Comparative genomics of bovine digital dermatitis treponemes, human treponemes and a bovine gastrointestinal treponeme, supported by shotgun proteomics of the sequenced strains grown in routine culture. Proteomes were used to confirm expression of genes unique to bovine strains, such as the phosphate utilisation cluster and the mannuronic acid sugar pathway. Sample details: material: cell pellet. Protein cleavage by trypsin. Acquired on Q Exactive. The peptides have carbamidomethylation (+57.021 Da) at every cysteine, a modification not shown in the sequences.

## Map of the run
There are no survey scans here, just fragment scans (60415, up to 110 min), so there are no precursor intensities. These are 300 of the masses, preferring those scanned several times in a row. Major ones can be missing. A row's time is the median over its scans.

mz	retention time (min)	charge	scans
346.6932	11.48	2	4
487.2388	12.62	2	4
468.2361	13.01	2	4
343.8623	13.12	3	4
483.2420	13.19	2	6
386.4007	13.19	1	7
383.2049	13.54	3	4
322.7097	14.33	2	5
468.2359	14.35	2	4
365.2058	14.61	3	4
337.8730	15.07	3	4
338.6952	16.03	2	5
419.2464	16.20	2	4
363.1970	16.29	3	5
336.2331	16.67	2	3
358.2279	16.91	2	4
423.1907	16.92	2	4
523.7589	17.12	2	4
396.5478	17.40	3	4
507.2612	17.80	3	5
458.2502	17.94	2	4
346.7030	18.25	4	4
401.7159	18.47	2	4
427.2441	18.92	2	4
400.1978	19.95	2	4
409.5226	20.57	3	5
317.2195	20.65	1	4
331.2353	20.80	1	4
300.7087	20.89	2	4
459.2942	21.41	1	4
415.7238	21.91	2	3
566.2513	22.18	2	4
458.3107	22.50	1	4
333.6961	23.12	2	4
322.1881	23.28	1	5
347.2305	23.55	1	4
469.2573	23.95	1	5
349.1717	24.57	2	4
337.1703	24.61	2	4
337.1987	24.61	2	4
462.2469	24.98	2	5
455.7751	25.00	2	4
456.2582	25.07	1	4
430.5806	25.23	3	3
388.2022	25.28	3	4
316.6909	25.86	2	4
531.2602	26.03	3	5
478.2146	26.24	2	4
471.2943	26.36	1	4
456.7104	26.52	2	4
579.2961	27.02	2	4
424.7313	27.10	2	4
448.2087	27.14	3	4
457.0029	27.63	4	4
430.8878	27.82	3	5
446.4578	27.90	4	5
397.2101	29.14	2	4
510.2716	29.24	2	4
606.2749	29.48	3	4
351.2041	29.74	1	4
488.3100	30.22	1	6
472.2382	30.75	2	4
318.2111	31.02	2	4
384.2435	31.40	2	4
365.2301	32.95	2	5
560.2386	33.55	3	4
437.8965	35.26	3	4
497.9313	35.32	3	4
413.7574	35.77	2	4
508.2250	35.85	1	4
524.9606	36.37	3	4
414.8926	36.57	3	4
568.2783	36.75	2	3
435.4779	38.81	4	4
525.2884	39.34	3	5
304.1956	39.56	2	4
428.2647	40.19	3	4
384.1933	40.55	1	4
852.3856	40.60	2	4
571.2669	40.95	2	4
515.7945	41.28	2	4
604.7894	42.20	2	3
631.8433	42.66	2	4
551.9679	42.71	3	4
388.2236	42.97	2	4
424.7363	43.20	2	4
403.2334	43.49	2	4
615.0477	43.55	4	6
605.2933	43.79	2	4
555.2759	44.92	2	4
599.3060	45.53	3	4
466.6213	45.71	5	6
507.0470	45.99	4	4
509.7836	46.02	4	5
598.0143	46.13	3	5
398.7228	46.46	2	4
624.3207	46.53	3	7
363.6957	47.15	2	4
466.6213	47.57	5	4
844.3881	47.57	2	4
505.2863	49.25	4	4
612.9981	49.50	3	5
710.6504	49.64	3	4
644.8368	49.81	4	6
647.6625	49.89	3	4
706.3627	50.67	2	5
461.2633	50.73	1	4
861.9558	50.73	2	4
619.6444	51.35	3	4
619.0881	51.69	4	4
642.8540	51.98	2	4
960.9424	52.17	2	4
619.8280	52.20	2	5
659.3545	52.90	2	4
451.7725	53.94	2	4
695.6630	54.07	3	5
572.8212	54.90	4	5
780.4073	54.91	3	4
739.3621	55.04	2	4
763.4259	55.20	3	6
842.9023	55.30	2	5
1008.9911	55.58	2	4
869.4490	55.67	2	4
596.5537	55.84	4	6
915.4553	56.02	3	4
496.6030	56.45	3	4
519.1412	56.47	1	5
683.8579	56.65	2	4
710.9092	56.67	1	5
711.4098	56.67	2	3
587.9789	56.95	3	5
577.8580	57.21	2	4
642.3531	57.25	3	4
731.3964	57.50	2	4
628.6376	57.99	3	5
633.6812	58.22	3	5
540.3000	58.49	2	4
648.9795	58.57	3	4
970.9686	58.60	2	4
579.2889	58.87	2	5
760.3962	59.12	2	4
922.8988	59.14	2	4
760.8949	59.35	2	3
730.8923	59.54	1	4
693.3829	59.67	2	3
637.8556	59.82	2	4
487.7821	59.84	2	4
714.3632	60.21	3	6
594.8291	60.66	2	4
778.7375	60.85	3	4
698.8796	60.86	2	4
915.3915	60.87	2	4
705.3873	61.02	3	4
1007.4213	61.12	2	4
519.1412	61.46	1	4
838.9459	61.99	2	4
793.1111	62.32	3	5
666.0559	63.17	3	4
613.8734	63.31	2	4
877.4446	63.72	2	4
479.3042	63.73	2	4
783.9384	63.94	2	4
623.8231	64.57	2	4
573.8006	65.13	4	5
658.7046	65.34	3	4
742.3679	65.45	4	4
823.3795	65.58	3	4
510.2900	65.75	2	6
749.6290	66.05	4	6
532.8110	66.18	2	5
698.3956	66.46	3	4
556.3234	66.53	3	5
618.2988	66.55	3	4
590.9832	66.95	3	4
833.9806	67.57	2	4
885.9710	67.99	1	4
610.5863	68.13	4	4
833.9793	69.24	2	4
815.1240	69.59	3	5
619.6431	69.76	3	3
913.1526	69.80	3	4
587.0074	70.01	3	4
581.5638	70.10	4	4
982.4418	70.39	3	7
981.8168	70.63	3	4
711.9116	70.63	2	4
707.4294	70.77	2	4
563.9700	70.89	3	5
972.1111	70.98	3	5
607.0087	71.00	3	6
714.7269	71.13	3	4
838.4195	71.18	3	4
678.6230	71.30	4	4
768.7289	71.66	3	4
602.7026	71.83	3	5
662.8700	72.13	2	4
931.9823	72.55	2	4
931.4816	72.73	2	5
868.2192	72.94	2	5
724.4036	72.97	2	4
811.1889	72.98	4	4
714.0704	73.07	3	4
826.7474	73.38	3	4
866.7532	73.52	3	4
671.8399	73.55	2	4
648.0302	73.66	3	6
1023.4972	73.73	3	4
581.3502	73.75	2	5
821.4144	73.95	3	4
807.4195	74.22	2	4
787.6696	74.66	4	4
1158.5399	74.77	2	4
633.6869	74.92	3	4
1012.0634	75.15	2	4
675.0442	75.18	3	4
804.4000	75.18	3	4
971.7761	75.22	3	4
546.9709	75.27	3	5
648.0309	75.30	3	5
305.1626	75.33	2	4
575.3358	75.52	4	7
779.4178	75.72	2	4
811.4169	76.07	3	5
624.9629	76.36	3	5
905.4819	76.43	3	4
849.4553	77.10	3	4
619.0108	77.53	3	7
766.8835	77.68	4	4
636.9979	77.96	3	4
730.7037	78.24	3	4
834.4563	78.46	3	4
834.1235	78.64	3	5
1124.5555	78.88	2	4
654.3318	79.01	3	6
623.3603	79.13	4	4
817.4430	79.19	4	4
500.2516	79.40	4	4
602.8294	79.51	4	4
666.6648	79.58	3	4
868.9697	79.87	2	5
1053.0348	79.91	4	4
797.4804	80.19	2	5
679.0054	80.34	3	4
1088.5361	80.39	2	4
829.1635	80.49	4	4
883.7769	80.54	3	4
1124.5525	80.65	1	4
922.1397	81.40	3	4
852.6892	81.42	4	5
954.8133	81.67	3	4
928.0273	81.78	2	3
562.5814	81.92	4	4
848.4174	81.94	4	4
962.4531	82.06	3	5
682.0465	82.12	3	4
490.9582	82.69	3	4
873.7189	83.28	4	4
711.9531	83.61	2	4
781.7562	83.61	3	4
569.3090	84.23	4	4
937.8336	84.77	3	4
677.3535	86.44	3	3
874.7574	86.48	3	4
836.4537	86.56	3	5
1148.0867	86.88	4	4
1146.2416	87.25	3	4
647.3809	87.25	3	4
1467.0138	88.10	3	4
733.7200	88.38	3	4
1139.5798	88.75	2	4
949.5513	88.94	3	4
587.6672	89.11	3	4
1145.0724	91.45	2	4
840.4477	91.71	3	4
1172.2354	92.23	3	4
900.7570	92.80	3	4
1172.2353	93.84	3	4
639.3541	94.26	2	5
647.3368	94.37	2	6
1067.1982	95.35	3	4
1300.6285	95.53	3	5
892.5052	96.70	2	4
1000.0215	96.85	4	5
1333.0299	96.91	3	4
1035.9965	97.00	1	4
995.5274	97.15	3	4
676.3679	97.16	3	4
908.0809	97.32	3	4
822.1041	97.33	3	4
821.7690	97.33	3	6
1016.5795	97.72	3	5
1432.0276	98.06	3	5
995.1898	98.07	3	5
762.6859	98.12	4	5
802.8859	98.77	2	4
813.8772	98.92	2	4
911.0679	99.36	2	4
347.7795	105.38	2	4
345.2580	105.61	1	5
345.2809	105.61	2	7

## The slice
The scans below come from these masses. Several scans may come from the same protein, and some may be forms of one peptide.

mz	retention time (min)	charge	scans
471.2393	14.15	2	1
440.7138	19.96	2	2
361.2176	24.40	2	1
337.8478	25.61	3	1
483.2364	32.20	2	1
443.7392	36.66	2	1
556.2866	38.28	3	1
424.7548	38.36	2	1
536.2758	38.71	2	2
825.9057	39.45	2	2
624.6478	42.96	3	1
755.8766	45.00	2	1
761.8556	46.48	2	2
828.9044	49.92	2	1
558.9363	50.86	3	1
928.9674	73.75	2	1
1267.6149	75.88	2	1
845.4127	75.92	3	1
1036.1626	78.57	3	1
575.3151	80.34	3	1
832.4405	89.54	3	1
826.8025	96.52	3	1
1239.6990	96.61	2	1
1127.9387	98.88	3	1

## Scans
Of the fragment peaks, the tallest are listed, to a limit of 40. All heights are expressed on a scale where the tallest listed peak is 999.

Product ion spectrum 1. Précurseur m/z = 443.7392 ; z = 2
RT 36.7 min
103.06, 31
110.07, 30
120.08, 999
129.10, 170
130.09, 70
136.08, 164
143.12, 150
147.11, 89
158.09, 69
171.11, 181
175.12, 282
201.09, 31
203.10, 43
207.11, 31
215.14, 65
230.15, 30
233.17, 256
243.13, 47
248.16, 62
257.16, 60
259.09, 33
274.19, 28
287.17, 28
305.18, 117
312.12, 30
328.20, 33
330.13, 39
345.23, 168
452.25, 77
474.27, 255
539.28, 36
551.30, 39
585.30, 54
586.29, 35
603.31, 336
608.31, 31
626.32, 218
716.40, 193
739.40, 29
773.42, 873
Top hit: FISSFGTK
Confidence in the match: high
From: Tetratricopeptide repeat protein (FUT82_11740, A0A0B7H223, Treponema phagedenis)
Matched peaks: 147.11 = y1+, 248.16 = y2+, 305.18 = y3+, 452.25 = y4+, 539.28 = y5+, 626.32 = y6+, 739.40 = y7+, 129.10 = y1-H2O+, 130.09 = y1-NH3+, 230.15 = y2-H2O+, 287.17 = y3-H2O+, 608.31 = y6-H2O+, 233.17 = a2+, 120.08 = immonium F
Likely also present: IGLEEAVR, charge 2, m/z 443.76; its peaks: 171.11 = b2+, 175.12 = y1+, 274.19 = y2+, 345.23 = y3+, 474.27 = y4+, 603.31 = y5+, 716.40 = y6+, 773.42 = y7+

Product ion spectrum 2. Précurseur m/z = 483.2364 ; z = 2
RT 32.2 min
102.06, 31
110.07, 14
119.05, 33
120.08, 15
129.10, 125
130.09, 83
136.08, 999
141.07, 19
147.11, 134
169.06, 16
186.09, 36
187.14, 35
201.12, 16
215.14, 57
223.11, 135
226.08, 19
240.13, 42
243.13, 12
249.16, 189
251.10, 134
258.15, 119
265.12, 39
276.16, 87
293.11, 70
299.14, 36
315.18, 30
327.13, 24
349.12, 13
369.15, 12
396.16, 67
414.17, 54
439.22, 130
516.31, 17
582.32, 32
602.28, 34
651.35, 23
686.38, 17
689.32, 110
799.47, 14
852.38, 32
Top hit: LYSYYEK
Confidence in the match: high
From: Uncharacterized protein (FUT82_05110, A0A0B7GZV5, Treponema phagedenis)
Matched peaks: 147.11 = y1+, 276.16 = y2+, 439.22 = y3+, 602.28 = y4+, 689.32 = y5+, 852.38 = y6+, 129.10 = y1-H2O+, 130.09 = y1-NH3+, 258.15 = y2-H2O+, 249.16 = a2+, 223.11 = internal YS-CO, 251.10 = internal YS, 265.12 = internal YE-CO, 293.11 = internal YE, 299.14 = internal YY-CO, 327.13 = internal YY, 396.16 = internal YSY-H2O, 414.17 = internal YSY, 102.06 = immonium E, 136.08 = immonium Y

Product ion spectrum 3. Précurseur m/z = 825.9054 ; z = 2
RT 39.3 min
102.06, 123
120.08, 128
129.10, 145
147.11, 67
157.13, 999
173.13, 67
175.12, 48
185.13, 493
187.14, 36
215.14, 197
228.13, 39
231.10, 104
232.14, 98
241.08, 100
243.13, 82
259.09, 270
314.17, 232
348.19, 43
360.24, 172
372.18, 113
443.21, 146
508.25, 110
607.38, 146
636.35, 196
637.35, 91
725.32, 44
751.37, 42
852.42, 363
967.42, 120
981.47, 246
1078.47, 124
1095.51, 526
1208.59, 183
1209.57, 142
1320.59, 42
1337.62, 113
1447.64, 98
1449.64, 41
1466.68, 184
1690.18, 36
Top hit: AIEELNETDFEGRK
Confidence in the match: high
From: RNA-binding protein (rbpD, A0A0B7GZV0, Treponema phagedenis)
Matched peaks: 147.11 = y1+, 360.24 = y3+, 636.35 = y5+, 751.37 = y6+, 852.42 = y7+, 981.47 = y8+, 1095.51 = y9+, 1208.59 = y10+, 1466.68 = y12+, 185.13 = b2+, 314.17 = b3+, 443.21 = b4+, 129.10 = y1-H2O+, 1078.47 = y9-NH3+, 1449.64 = y12-NH3+, 725.32 = y12-NH3++, 157.13 = a2+, 215.14 = internal IE-CO, 228.13 = internal LN, 231.10 = internal ET, 241.08 = internal EE-H2O, 243.13 = internal IE, 259.09 = internal EE, 372.18 = internal IEE, 102.06 = immonium E, 120.08 = immonium F

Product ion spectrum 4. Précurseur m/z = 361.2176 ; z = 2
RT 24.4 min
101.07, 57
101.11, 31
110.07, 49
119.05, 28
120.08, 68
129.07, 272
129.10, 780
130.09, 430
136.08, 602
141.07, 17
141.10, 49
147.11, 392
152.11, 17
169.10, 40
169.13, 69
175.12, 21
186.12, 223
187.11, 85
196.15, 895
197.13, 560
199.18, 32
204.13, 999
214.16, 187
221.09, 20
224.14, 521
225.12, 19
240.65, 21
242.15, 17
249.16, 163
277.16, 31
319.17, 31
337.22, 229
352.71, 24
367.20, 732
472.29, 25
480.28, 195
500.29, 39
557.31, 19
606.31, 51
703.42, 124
Top hit: GAILGYK
Confidence in the match: very low
Lower-ranked matches: GALLGYK (very low); GAILYGK (very low)
From: Orotate phosphoribosyltransferase (pyrE, A0A1H9GUA6, Treponema bryantii), if the peptide is right
Matched peaks (first sequence): 147.11 = y1+, 367.20 = y3+, 480.28 = y4+, 240.65 = y4++, 129.07 = b2+, 242.15 = b3+, 129.10 = y1-H2O+, 130.09 = y1-NH3+, 224.14 = b3-H2O+, 337.22 = b4-H2O+, 557.31 = b6-H2O+, 101.07 = a2+, 214.16 = a3+, 221.09 = internal GY, 101.11 = immonium K, 136.08 = immonium Y

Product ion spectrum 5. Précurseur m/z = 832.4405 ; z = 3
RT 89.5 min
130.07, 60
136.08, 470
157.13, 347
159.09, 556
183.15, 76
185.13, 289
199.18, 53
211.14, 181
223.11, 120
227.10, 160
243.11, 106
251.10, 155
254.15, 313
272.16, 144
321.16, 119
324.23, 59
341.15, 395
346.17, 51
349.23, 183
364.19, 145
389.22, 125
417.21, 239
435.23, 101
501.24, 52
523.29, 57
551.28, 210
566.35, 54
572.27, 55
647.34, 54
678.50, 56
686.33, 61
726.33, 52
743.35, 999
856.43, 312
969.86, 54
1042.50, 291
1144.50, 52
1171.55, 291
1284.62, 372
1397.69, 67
Top hit: ALSYIPENPLILEWLGNAYYR
Confidence in the match: high
From: Tetratricopeptide repeat protein (FUT82_11740, A0A0B7H223, Treponema phagedenis)
Matched peaks: 501.24 = y3+, 572.27 = y4+, 686.33 = y5+, 743.35 = y6+, 856.43 = y7+, 1042.50 = y8+, 1171.55 = y9+, 1284.62 = y10+, 185.13 = b2+, 272.16 = b3+, 435.23 = b4+, 321.16 = y2-NH3+, 726.33 = y6-NH3+, 254.15 = b3-H2O+, 417.21 = b4-H2O+, 157.13 = a2+, 183.15 = internal IP-CO, 211.14 = internal IP, 223.11 = internal SY-CO, 227.10 = internal PE, 243.11 = internal GNA, 251.10 = internal SY, 324.23 = internal PLI, 341.15 = internal PEN, 364.19 = internal LSY, 551.28 = internal PENPL, 566.35 = internal PLILE, 136.08 = immonium Y, 159.09 = immonium W

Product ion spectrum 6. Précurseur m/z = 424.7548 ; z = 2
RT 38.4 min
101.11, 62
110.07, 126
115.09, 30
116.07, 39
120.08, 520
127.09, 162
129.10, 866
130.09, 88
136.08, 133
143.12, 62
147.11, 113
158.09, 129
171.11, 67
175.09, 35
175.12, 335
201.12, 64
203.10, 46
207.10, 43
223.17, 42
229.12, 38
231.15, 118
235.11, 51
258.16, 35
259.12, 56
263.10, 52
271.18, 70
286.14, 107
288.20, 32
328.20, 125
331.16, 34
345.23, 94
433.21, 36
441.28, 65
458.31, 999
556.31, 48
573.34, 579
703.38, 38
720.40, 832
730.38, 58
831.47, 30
Top hit: KFDLGLR
Confidence in the match: high
From: Tetratricopeptide repeat protein (FUT82_11740, A0A0B7H223, Treponema phagedenis)
Matched peaks: 175.12 = y1+, 288.20 = y2+, 345.23 = y3+, 458.31 = y4+, 573.34 = y5+, 720.40 = y6+, 158.09 = y1-NH3+, 271.18 = y2-NH3+, 328.20 = y3-NH3+, 441.28 = y4-NH3+, 556.31 = y5-NH3+, 703.38 = y6-NH3+, 258.16 = b2-H2O+, 101.11 = a1+, 143.12 = internal LG-CO, 171.11 = internal LG, 201.12 = internal DL-CO, 229.12 = internal DL, 235.11 = internal FD-CO, 263.10 = internal FD, 286.14 = internal DLG, 433.21 = internal FDLG, 120.08 = immonium F

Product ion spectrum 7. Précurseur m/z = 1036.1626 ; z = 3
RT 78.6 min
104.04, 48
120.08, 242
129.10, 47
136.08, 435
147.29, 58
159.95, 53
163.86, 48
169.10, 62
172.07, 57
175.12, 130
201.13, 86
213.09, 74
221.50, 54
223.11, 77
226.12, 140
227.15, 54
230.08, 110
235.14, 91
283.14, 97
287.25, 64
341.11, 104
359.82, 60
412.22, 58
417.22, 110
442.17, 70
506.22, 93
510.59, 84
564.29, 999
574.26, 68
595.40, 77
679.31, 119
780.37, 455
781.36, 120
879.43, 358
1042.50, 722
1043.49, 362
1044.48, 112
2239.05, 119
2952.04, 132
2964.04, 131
Top hit: GNGEFIGPQFLAVDNYDNIYVTDFGNAR
Confidence in the match: fairly high
From: Tetratricopeptide repeat protein (FUT82_11740, A0A0B7H223, Treponema phagedenis)
Matched peaks: 175.12 = y1+, 417.22 = y4+, 564.29 = y5+, 679.31 = y6+, 780.37 = y7+, 879.43 = y8+, 1042.50 = y9+, 172.07 = b2+, 341.11 = b4-NH3+, 201.13 = internal VT, 226.12 = internal PQ, 230.08 = internal DN, 283.14 = internal GPQ, 120.08 = immonium F, 136.08 = immonium Y

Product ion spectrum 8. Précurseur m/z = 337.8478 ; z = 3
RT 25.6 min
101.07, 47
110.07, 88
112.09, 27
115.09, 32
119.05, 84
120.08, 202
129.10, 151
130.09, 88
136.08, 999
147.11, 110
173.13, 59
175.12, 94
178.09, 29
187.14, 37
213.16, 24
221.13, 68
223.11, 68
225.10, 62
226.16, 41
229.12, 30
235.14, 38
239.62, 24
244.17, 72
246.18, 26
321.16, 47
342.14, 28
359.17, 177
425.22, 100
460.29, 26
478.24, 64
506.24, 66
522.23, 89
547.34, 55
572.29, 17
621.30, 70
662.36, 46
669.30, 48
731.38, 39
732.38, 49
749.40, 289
Top hit: VYSDRFPK
Confidence in the match: high
From: Tetratricopeptide repeat protein (FUT82_11740, A0A0B7H223, Treponema phagedenis)
Matched peaks: 147.11 = y1+, 244.17 = y2+, 547.34 = y4+, 662.36 = y5+, 749.40 = y6+, 621.30 = b5+, 129.10 = y1-H2O+, 130.09 = y1-NH3+, 226.16 = y2-H2O+, 731.38 = y6-H2O+, 732.38 = y6-NH3+, 235.14 = a2+, 359.17 = internal SDR, 506.24 = internal SDRF, 522.23 = internal YSDR, 112.09 = immonium R-NH3, 120.08 = immonium F, 136.08 = immonium Y

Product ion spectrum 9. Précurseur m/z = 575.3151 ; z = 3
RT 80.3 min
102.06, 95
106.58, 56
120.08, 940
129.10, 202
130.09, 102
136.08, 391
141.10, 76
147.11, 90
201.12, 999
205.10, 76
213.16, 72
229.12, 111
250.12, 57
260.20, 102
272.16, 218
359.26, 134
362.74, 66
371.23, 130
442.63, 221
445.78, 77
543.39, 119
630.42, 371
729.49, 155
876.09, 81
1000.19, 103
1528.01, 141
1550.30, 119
Top hit: DLFGNYGEVVSAIVIK
Confidence in the match: fairly high
From: RNA-binding protein (rbpD, A0A0B7GZV0, Treponema phagedenis)
Matched peaks: 147.11 = y1+, 260.20 = y2+, 359.26 = y3+, 543.39 = y5+, 630.42 = y6+, 729.49 = y7+, 229.12 = b2+, 129.10 = y1-H2O+, 130.09 = y1-NH3+, 201.12 = a2+, 205.10 = internal FG, 213.16 = internal IV, 272.16 = internal SAI, 371.23 = internal VSAI, 102.06 = immonium E, 120.08 = immonium F, 136.08 = immonium Y

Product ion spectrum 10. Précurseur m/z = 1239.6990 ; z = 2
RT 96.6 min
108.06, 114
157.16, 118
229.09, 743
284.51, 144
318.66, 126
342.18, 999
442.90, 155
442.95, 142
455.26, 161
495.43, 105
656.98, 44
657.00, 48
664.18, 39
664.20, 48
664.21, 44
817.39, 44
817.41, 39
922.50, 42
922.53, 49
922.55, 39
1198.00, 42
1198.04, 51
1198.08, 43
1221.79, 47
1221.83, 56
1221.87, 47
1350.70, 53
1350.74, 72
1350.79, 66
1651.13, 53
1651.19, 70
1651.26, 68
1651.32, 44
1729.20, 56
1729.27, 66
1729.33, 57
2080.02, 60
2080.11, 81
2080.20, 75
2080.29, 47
Top hit: NNLLVSSLSTVSLIDISLASIYR
Confidence in the match: low
From: Tetratricopeptide repeat protein (FUT82_11740, A0A0B7H223, Treponema phagedenis), if the peptide is right
Matched peaks: 229.09 = b2+, 342.18 = b3+, 455.26 = b4+

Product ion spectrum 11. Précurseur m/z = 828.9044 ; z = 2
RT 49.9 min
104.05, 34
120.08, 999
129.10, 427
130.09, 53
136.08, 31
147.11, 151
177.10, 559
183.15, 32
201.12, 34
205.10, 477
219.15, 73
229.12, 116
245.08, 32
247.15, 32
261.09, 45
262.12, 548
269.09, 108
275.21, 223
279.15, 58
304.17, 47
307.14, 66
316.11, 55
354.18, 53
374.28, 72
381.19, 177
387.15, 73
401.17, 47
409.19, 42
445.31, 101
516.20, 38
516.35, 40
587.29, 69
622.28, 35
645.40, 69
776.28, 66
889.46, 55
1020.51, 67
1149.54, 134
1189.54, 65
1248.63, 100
Top hit: GFGFVEMEDEAAVKK
Confidence in the match: high
From: RNA-binding protein (rbpD, A0A0B7GZV0, Treponema phagedenis)
Matched peaks: 147.11 = y1+, 275.21 = y2+, 374.28 = y3+, 445.31 = y4+, 516.35 = y5+, 645.40 = y6+, 889.46 = y8+, 1020.51 = y9+, 1149.54 = y10+, 1248.63 = y11+, 205.10 = b2+, 262.12 = b3+, 409.19 = b4+, 129.10 = y1-H2O+, 130.09 = y1-NH3+, 177.10 = a2+, 381.19 = a4+, 201.12 = internal VE-CO, 219.15 = internal FV-CO, 229.12 = internal VE, 245.08 = internal ED, 247.15 = internal FV, 261.09 = internal EM, 304.17 = internal GFV, 316.11 = internal DEA, 387.15 = internal DEAA, 104.05 = immonium M, 120.08 = immonium F

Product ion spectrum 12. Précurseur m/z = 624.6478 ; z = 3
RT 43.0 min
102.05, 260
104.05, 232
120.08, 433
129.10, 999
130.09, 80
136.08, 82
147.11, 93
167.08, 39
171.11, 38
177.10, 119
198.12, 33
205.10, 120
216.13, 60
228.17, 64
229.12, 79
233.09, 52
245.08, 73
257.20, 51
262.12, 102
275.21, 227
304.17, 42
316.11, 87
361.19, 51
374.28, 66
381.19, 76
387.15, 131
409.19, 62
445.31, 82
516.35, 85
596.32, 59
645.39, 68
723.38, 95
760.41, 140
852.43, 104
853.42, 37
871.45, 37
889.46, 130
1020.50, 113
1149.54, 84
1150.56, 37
Relative to scan 11, this peptide measures about 215.13 Da heavier. The peaks in common include scan 11's y2+, y3+, y4+, y5+, y6+, y8+, y9+ and y10+.
Top hit: SKGFGFVEMEDEAAVKK
Confidence in the match: high
From: RNA-binding protein (rbpD, A0A0B7GZV0, Treponema phagedenis)
Matched peaks: 147.11 = y1+, 275.21 = y2+, 374.28 = y3+, 445.31 = y4+, 516.35 = y5+, 645.39 = y6+, 760.41 = y7+, 889.46 = y8+, 1020.50 = y9+, 1149.54 = y10+, 216.13 = b2+, 723.38 = b7+, 852.43 = b8+, 129.10 = y1-H2O+, 130.09 = y1-NH3+, 257.20 = y2-H2O+, 871.45 = y8-H2O+, 198.12 = b2-H2O+, 171.11 = internal AV, 177.10 = internal GF-CO, 205.10 = internal GF, 228.17 = internal VK, 229.12 = internal VE, 245.08 = internal ED, 262.12 = internal GFG, 304.17 = internal GFV, 316.11 = internal DEA, 387.15 = internal DEAA, 409.19 = internal GFGF, 104.05 = immonium M, 120.08 = immonium F

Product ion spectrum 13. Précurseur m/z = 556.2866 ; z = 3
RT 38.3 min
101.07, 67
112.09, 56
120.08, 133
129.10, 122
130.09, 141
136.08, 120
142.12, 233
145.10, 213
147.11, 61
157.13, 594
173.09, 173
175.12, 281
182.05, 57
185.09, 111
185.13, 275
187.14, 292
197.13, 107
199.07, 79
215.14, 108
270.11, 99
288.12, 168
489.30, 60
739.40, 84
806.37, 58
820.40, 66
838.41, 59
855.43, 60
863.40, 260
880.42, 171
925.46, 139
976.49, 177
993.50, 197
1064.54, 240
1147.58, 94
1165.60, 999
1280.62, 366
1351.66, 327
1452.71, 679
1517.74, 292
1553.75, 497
Top hit: ITTADTALGSEEFRR
Confidence in the match: high
From: Tetratricopeptide repeat protein (FUT82_11740, A0A0B7H223, Treponema phagedenis)
Matched peaks: 175.12 = y1+, 880.42 = y7+, 993.50 = y8+, 1064.54 = y9+, 1165.60 = y10+, 1280.62 = y11+, 1351.66 = y12+, 1452.71 = y13+, 1553.75 = y14+, 215.14 = b2+, 806.37 = y6-NH3+, 863.40 = y7-NH3+, 976.49 = y8-NH3+, 1147.58 = y10-H2O+, 197.13 = b2-H2O+, 187.14 = a2+, 145.10 = internal TA-CO, 157.13 = internal AL-CO, 173.09 = internal TA, 185.13 = internal AL, 270.11 = internal TAD-H2O, 288.12 = internal TAD, 112.09 = immonium R-NH3, 120.08 = immonium F

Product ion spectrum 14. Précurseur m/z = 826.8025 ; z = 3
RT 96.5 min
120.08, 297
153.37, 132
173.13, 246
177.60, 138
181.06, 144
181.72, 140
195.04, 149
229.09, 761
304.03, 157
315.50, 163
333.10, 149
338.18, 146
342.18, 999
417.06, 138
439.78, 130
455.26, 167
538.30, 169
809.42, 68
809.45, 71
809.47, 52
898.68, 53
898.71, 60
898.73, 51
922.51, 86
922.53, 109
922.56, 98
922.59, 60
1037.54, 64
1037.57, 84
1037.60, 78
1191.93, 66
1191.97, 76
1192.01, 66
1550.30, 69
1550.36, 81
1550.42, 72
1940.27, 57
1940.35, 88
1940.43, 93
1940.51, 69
Top hit: NNLLVSSLSTVSLIDISLASIYR
Confidence in the match: fairly high
From: Tetratricopeptide repeat protein (FUT82_11740, A0A0B7H223, Treponema phagedenis)
Matched peaks: 338.18 = y2+, 538.30 = y4+, 809.45 = y7+, 922.53 = y8+, 1037.57 = y9+, 229.09 = b2+, 342.18 = b3+, 455.26 = b4+

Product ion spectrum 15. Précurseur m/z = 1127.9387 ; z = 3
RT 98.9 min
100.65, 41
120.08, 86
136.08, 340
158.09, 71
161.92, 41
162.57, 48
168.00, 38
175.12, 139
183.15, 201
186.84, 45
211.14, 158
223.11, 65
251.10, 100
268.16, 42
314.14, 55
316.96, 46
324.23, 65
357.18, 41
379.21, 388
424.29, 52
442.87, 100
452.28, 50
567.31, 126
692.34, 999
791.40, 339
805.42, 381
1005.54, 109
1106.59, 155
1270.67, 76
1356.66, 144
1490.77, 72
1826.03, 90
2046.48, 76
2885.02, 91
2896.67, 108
Top hit: GIAPLIQDLLEAPIGTYM[+15.9949]LSYTSILPTDFGR
Confidence in the match: fairly high
From: Tetratricopeptide repeat protein (FUT82_11740, A0A0B7H223, Treponema phagedenis)
Matched peaks: 175.12 = y1+, 379.21 = y3+, 692.34 = y6+, 805.42 = y7+, 1005.54 = y9+, 1106.59 = y10+, 452.28 = b5+, 158.09 = y1-NH3+, 424.29 = a5+, 183.15 = internal PL-CO, 211.14 = internal PL, 223.11 = internal SY-CO, 251.10 = internal SY, 268.16 = internal PIG, 314.14 = internal PTD, 324.23 = internal PLI, 357.18 = internal IQD, 567.31 = internal PLIQD, 120.08 = immonium F, 136.08 = immonium Y

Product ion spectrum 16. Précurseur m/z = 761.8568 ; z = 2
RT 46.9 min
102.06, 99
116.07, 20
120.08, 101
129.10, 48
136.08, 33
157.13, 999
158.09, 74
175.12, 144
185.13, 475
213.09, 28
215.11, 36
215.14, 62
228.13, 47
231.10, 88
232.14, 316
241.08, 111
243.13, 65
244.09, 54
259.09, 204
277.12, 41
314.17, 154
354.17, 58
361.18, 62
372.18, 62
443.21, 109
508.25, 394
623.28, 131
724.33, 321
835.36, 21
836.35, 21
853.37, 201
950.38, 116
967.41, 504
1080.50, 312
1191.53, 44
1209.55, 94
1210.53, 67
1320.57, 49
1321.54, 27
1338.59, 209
Compared with scan 3, the neutral mass is about 128.10 Da lighter. Shared peaks include that scan's b2+, b3+ and b4+. Moved by the same mass: that scan's y3+ to 232.14 (y2+ here), y5+ to 508.25 (y4+ here), y6+ to 623.28 (y5+ here), y7+ to 724.33 (y6+ here), y8+ to 853.37 (y7+ here).
Top hit: AIEELNETDFEGR
Confidence in the match: high
From: RNA-binding protein (rbpD, A0A0B7GZV0, Treponema phagedenis)
Matched peaks: 175.12 = y1+, 232.14 = y2+, 361.18 = y3+, 508.25 = y4+, 623.28 = y5+, 724.33 = y6+, 853.37 = y7+, 967.41 = y8+, 1080.50 = y9+, 1209.55 = y10+, 1338.59 = y11+, 185.13 = b2+, 314.17 = b3+, 443.21 = b4+, 158.09 = y1-NH3+, 215.11 = y2-NH3+, 835.36 = y7-H2O+, 836.35 = y7-NH3+, 950.38 = y8-NH3+, 1191.53 = y10-H2O+, 1320.57 = y11-H2O+, 157.13 = a2+, 213.09 = internal ET-H2O, 215.14 = internal IE-CO, 228.13 = internal LN, 231.10 = internal ET, 241.08 = internal EE-H2O, 243.13 = internal IE, 244.09 = internal NE, 259.09 = internal EE, 277.12 = internal FE, 354.17 = internal IEE-H2O, 372.18 = internal IEE, 102.06 = immonium E, 120.08 = immonium F

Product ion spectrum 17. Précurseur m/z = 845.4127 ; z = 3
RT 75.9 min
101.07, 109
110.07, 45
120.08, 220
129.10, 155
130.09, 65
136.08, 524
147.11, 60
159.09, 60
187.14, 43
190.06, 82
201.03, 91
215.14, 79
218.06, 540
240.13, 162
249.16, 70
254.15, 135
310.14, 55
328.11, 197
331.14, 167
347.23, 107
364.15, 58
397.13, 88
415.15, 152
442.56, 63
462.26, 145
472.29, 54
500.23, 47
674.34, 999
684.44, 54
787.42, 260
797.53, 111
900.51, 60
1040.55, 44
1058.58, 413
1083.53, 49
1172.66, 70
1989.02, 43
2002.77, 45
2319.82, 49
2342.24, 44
Top hit: GCIYTFDTAGNYIGTLLPDDSLK
Confidence in the match: fairly high
From: Tetratricopeptide repeat protein (FUT82_11740, A0A0B7H223, Treponema phagedenis)
Matched peaks: 147.11 = y1+, 347.23 = y3+, 462.26 = y4+, 674.34 = y6+, 787.42 = y7+, 900.51 = y8+, 1058.58 = y10+, 218.06 = b2+, 331.14 = b3+, 129.10 = y1-H2O+, 130.09 = y1-NH3+, 190.06 = a2+, 187.14 = internal TL-CO, 215.14 = internal TL, 328.11 = internal PDD, 364.15 = internal TFD, 415.15 = internal PDDS, 120.08 = immonium F, 136.08 = immonium Y

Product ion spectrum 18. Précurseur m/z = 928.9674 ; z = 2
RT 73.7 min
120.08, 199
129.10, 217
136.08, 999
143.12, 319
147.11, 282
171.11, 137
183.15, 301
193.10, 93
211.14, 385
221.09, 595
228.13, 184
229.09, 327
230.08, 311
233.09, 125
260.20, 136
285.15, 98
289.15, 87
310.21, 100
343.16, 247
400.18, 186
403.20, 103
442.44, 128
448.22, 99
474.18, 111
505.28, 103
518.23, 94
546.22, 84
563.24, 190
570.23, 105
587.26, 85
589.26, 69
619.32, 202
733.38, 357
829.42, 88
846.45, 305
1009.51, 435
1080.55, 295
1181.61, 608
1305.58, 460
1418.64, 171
Top hit: YGINDLTAYLNNNMIK
Confidence in the match: high
From: Tetratricopeptide repeat protein (FUT82_11740, A0A0B7H223, Treponema phagedenis)
Matched peaks: 147.11 = y1+, 260.20 = y2+, 505.28 = y4+, 619.32 = y5+, 733.38 = y6+, 846.45 = y7+, 1009.51 = y8+, 1080.55 = y9+, 1181.61 = y10+, 221.09 = b2+, 448.22 = b4+, 563.24 = b5+, 129.10 = y1-H2O+, 829.42 = y7-NH3+, 546.22 = b5-NH3+, 193.10 = a2+, 143.12 = internal GI-CO, 171.11 = internal GI, 228.13 = internal IN, 229.09 = internal NN, 230.08 = internal ND, 285.15 = internal GIN, 343.16 = internal IND, 400.18 = internal GIND, 474.18 = internal NNNM, 136.08 = immonium Y

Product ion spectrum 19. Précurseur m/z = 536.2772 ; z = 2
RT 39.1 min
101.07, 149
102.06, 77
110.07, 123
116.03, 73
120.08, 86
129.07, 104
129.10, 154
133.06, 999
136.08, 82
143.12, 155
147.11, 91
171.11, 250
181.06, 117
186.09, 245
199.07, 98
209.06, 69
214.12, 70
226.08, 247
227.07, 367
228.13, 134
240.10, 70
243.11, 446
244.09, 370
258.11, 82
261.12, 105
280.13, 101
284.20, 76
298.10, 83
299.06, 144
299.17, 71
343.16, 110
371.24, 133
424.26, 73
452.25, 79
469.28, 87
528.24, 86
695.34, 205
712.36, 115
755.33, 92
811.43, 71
Top hit: LGLGQENVQN
Confidence in the match: high
From: Uncharacterized protein (FUT82_05110, A0A0B7GZV5, Treponema phagedenis)
Matched peaks: 133.06 = y1+, 261.12 = y2+, 171.11 = b2+, 284.20 = b3+, 469.28 = b5+, 811.43 = b8+, 116.03 = y1-NH3+, 243.11 = y2-H2O+, 244.09 = y2-NH3+, 343.16 = y3-NH3+, 452.25 = b5-NH3+, 695.34 = b7-NH3+, 143.12 = a2+, 186.09 = internal GQ, 214.12 = internal NV, 228.13 = internal VQ, 240.10 = internal QE-H2O, 258.11 = internal QE, 299.17 = internal LGQ, 102.06 = immonium E

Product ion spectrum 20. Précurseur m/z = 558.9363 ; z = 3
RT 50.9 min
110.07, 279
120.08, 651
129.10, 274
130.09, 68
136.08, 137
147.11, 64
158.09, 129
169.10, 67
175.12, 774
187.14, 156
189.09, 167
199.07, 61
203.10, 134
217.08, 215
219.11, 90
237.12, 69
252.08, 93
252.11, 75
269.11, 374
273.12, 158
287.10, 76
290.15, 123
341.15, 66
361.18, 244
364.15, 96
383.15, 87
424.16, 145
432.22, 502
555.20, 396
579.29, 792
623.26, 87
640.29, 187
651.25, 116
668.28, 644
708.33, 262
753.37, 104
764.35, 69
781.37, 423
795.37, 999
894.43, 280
Top hit: MHNGDLLVSEFAADR
Confidence in the match: high
From: Tetratricopeptide repeat protein (FUT82_11740, A0A0B7H223, Treponema phagedenis)
Matched peaks: 175.12 = y1+, 290.15 = y2+, 361.18 = y3+, 432.22 = y4+, 579.29 = y5+, 708.33 = y6+, 795.37 = y7+, 894.43 = y8+, 269.11 = b2+, 383.15 = b3+, 555.20 = b5+, 668.28 = b6+, 781.37 = b7+, 158.09 = y1-NH3+, 273.12 = y2-NH3+, 651.25 = b6-NH3+, 764.35 = b7-NH3+, 640.29 = a6+, 753.37 = a7+, 189.09 = internal SE-CO, 199.07 = internal SE-H2O, 217.08 = internal SE, 219.11 = internal FA, 252.11 = internal HN, 287.10 = internal NGD, 364.15 = internal SEF, 424.16 = internal HNGD, 110.07 = immonium H, 120.08 = immonium F

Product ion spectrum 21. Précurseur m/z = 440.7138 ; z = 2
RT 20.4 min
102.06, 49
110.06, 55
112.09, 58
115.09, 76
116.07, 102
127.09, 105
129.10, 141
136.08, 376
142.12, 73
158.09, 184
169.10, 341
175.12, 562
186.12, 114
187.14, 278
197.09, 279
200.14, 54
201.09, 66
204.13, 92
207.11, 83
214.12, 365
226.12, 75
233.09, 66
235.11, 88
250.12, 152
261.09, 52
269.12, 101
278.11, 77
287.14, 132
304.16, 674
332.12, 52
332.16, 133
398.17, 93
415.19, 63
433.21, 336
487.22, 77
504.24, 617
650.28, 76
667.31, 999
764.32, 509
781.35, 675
Top hit: VNYAEER
Confidence in the match: high
From: RNA-binding protein (rbpD, A0A0B7GZV0, Treponema phagedenis)
Matched peaks: 175.12 = y1+, 304.16 = y2+, 433.21 = y3+, 504.24 = y4+, 667.31 = y5+, 781.35 = y6+, 214.12 = b2+, 158.09 = y1-NH3+, 287.14 = y2-NH3+, 415.19 = y3-H2O+, 487.22 = y4-NH3+, 650.28 = y5-NH3+, 764.32 = y6-NH3+, 197.09 = b2-NH3+, 186.12 = a2+, 201.09 = internal AE, 207.11 = internal YA-CO, 235.11 = internal YA, 250.12 = internal NY-CO, 278.11 = internal NY, 102.06 = immonium E, 112.09 = immonium R-NH3, 136.08 = immonium Y

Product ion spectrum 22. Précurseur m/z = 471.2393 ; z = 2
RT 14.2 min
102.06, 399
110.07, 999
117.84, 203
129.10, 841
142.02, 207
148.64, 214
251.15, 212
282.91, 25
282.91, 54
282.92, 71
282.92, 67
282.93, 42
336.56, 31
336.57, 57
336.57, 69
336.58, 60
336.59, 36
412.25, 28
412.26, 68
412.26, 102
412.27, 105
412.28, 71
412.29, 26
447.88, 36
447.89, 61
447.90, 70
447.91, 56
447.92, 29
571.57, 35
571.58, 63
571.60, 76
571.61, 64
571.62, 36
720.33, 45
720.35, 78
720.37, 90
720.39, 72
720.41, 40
Top hit: unknown

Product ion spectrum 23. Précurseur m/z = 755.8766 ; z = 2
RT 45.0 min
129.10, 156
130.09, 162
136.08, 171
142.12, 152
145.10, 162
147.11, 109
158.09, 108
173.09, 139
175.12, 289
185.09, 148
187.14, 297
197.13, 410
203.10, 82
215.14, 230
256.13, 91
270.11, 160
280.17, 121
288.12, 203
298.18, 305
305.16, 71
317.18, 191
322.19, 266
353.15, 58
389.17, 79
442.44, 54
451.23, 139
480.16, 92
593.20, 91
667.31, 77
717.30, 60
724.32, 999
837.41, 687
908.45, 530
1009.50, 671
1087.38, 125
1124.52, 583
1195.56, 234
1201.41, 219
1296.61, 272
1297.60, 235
Compared with scan 13, this peptide measures about 156.10 Da lighter. Shared peaks include that scan's b2+ and y1+. Moved by the same mass: that scan's y7+ to 724.32 (y6+ here), y8+ to 837.41 (y7+ here), y9+ to 908.45 (y8+ here), y10+ to 1009.50 (y9+ here), y11+ to 1124.52 (y10+ here).
Top hit: ITTADTALGSEEFR
Confidence in the match: high
From: Tetratricopeptide repeat protein (FUT82_11740, A0A0B7H223, Treponema phagedenis)
Matched peaks: 175.12 = y1+, 322.19 = y2+, 451.23 = y3+, 667.31 = y5+, 724.32 = y6+, 837.41 = y7+, 908.45 = y8+, 1009.50 = y9+, 1124.52 = y10+, 1195.56 = y11+, 1296.61 = y12+, 215.14 = b2+, 158.09 = y1-NH3+, 305.16 = y2-NH3+, 197.13 = b2-H2O+, 298.18 = b3-H2O+, 187.14 = a2+, 145.10 = internal TA-CO, 173.09 = internal TA, 185.09 = internal TT-H2O, 203.10 = internal TT, 270.11 = internal TAD-H2O, 288.12 = internal TAD, 389.17 = internal TTAD

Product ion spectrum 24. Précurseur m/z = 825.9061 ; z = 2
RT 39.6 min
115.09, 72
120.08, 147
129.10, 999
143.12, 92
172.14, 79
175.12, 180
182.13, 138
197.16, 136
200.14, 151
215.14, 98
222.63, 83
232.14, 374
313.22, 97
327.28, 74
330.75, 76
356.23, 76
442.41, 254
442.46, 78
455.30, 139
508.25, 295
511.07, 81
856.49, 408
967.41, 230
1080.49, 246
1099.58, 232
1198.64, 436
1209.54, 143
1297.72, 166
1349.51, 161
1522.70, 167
Compared with scan 16, the neutral mass is about 128.10 Da heavier. The peaks in common include that scan's y1+, y2+, y4+, y8+, y9+ and y10+. Moved by the same mass: scan 16's b2+ to 313.22 (b3+ here).
Top hit: KAIEELNETDFEGR
Confidence in the match: high
From: RNA-binding protein (rbpD, A0A0B7GZV0, Treponema phagedenis)
Matched peaks: 175.12 = y1+, 232.14 = y2+, 508.25 = y4+, 967.41 = y8+, 1080.49 = y9+, 1209.54 = y10+, 1522.70 = y13+, 200.14 = b2+, 313.22 = b3+, 182.13 = b2-H2O+, 172.14 = a2+, 120.08 = immonium F

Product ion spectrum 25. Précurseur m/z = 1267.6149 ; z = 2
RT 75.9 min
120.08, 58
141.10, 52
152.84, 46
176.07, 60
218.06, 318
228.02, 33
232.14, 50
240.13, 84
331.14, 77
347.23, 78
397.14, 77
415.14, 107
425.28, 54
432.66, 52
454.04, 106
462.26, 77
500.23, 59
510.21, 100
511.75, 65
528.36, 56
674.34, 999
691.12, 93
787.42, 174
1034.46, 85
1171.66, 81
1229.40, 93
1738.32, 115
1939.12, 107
Same neutral mass as scan 17, in a different charge state and at about the same time. The peaks in common include scan 17's b2+, b3+, y3+, y4+, y6+ and y7+.
Top hit: GCIYTFDTAGNYIGTLLPDDSLK
Confidence in the match: fairly high
From: Tetratricopeptide repeat protein (FUT82_11740, A0A0B7H223, Treponema phagedenis)
Matched peaks: 347.23 = y3+, 462.26 = y4+, 674.34 = y6+, 787.42 = y7+, 1171.66 = y11+, 218.06 = b2+, 331.14 = b3+, 415.14 = internal PDDS, 120.08 = immonium F

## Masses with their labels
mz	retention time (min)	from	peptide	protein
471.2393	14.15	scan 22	unlabelled	-
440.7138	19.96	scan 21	VNYAEER	rbpD
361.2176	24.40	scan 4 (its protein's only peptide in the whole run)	GAILGYK (only a guess)	pyrE, if the peptide is right (rests on one peptide)
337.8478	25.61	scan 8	VYSDRFPK	Tetratricopeptide repeat protein (A0A0B7H223)
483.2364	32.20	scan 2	LYSYYEK	Uncharacterized protein (A0A0B7GZV5)
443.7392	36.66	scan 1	FISSFGTK	Tetratricopeptide repeat protein (A0A0B7H223)
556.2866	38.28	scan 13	ITTADTALGSEEFRR	Tetratricopeptide repeat protein (A0A0B7H223)
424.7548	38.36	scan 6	KFDLGLR	Tetratricopeptide repeat protein (A0A0B7H223)
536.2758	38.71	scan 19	LGLGQENVQN	Uncharacterized protein (A0A0B7GZV5)
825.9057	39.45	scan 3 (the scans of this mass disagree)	AIEELNETDFEGRK	rbpD
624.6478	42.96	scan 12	SKGFGFVEMEDEAAVKK	rbpD
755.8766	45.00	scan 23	ITTADTALGSEEFR	Tetratricopeptide repeat protein (A0A0B7H223)
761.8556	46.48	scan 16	AIEELNETDFEGR	rbpD
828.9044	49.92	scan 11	GFGFVEMEDEAAVKK	rbpD
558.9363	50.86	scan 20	MHNGDLLVSEFAADR	Tetratricopeptide repeat protein (A0A0B7H223)
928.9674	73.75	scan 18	YGINDLTAYLNNNMIK	Tetratricopeptide repeat protein (A0A0B7H223)
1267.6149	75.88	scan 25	GCIYTFDTAGNYIGTLLPDDSLK	Tetratricopeptide repeat protein (A0A0B7H223)
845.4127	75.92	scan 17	GCIYTFDTAGNYIGTLLPDDSLK	Tetratricopeptide repeat protein (A0A0B7H223)
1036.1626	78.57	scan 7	GNGEFIGPQFLAVDNYDNIYVTDFGNAR	Tetratricopeptide repeat protein (A0A0B7H223)
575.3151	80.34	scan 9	DLFGNYGEVVSAIVIK	rbpD
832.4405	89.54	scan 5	ALSYIPENPLILEWLGNAYYR	Tetratricopeptide repeat protein (A0A0B7H223)
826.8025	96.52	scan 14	NNLLVSSLSTVSLIDISLASIYR	Tetratricopeptide repeat protein (A0A0B7H223)
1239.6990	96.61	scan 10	NNLLVSSLSTVSLIDISLASIYR (uncertain)	Tetratricopeptide repeat protein (A0A0B7H223), if the peptide is right
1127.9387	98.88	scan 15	GIAPLIQDLLEAPIGTYM[+15.9949]LSYTSILPTDFGR	Tetratricopeptide repeat protein (A0A0B7H223)

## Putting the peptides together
- Scans 1, 5, 6, 7, 8, 13, 14, 15, 17, 18, 20, 23 and 25: 12 peptides of Tetratricopeptide repeat protein (FUT82_11740, A0A0B7H223, Treponema phagedenis). These scans cover residues 34-48, 68-88, 204-218, 228-235, 238-265, 310-332, 342-364, 416-423, 542-548, 579-594 and 628-658 of its 685 residues. Scan 10 may belong here too.
- Scans 2 and 19: 2 peptides of Uncharacterized protein (FUT82_05110, A0A0B7GZV5, Treponema phagedenis). These scans cover residues 80-96 of its 96 residues.
- Scans 3, 9, 11, 12, 16, 21 and 24: 7 peptides of RNA-binding protein (rbpD, A0A0B7GZV0, Treponema phagedenis). These scans cover residues 21-36, 43-73 and 76-82 of its 88 residues.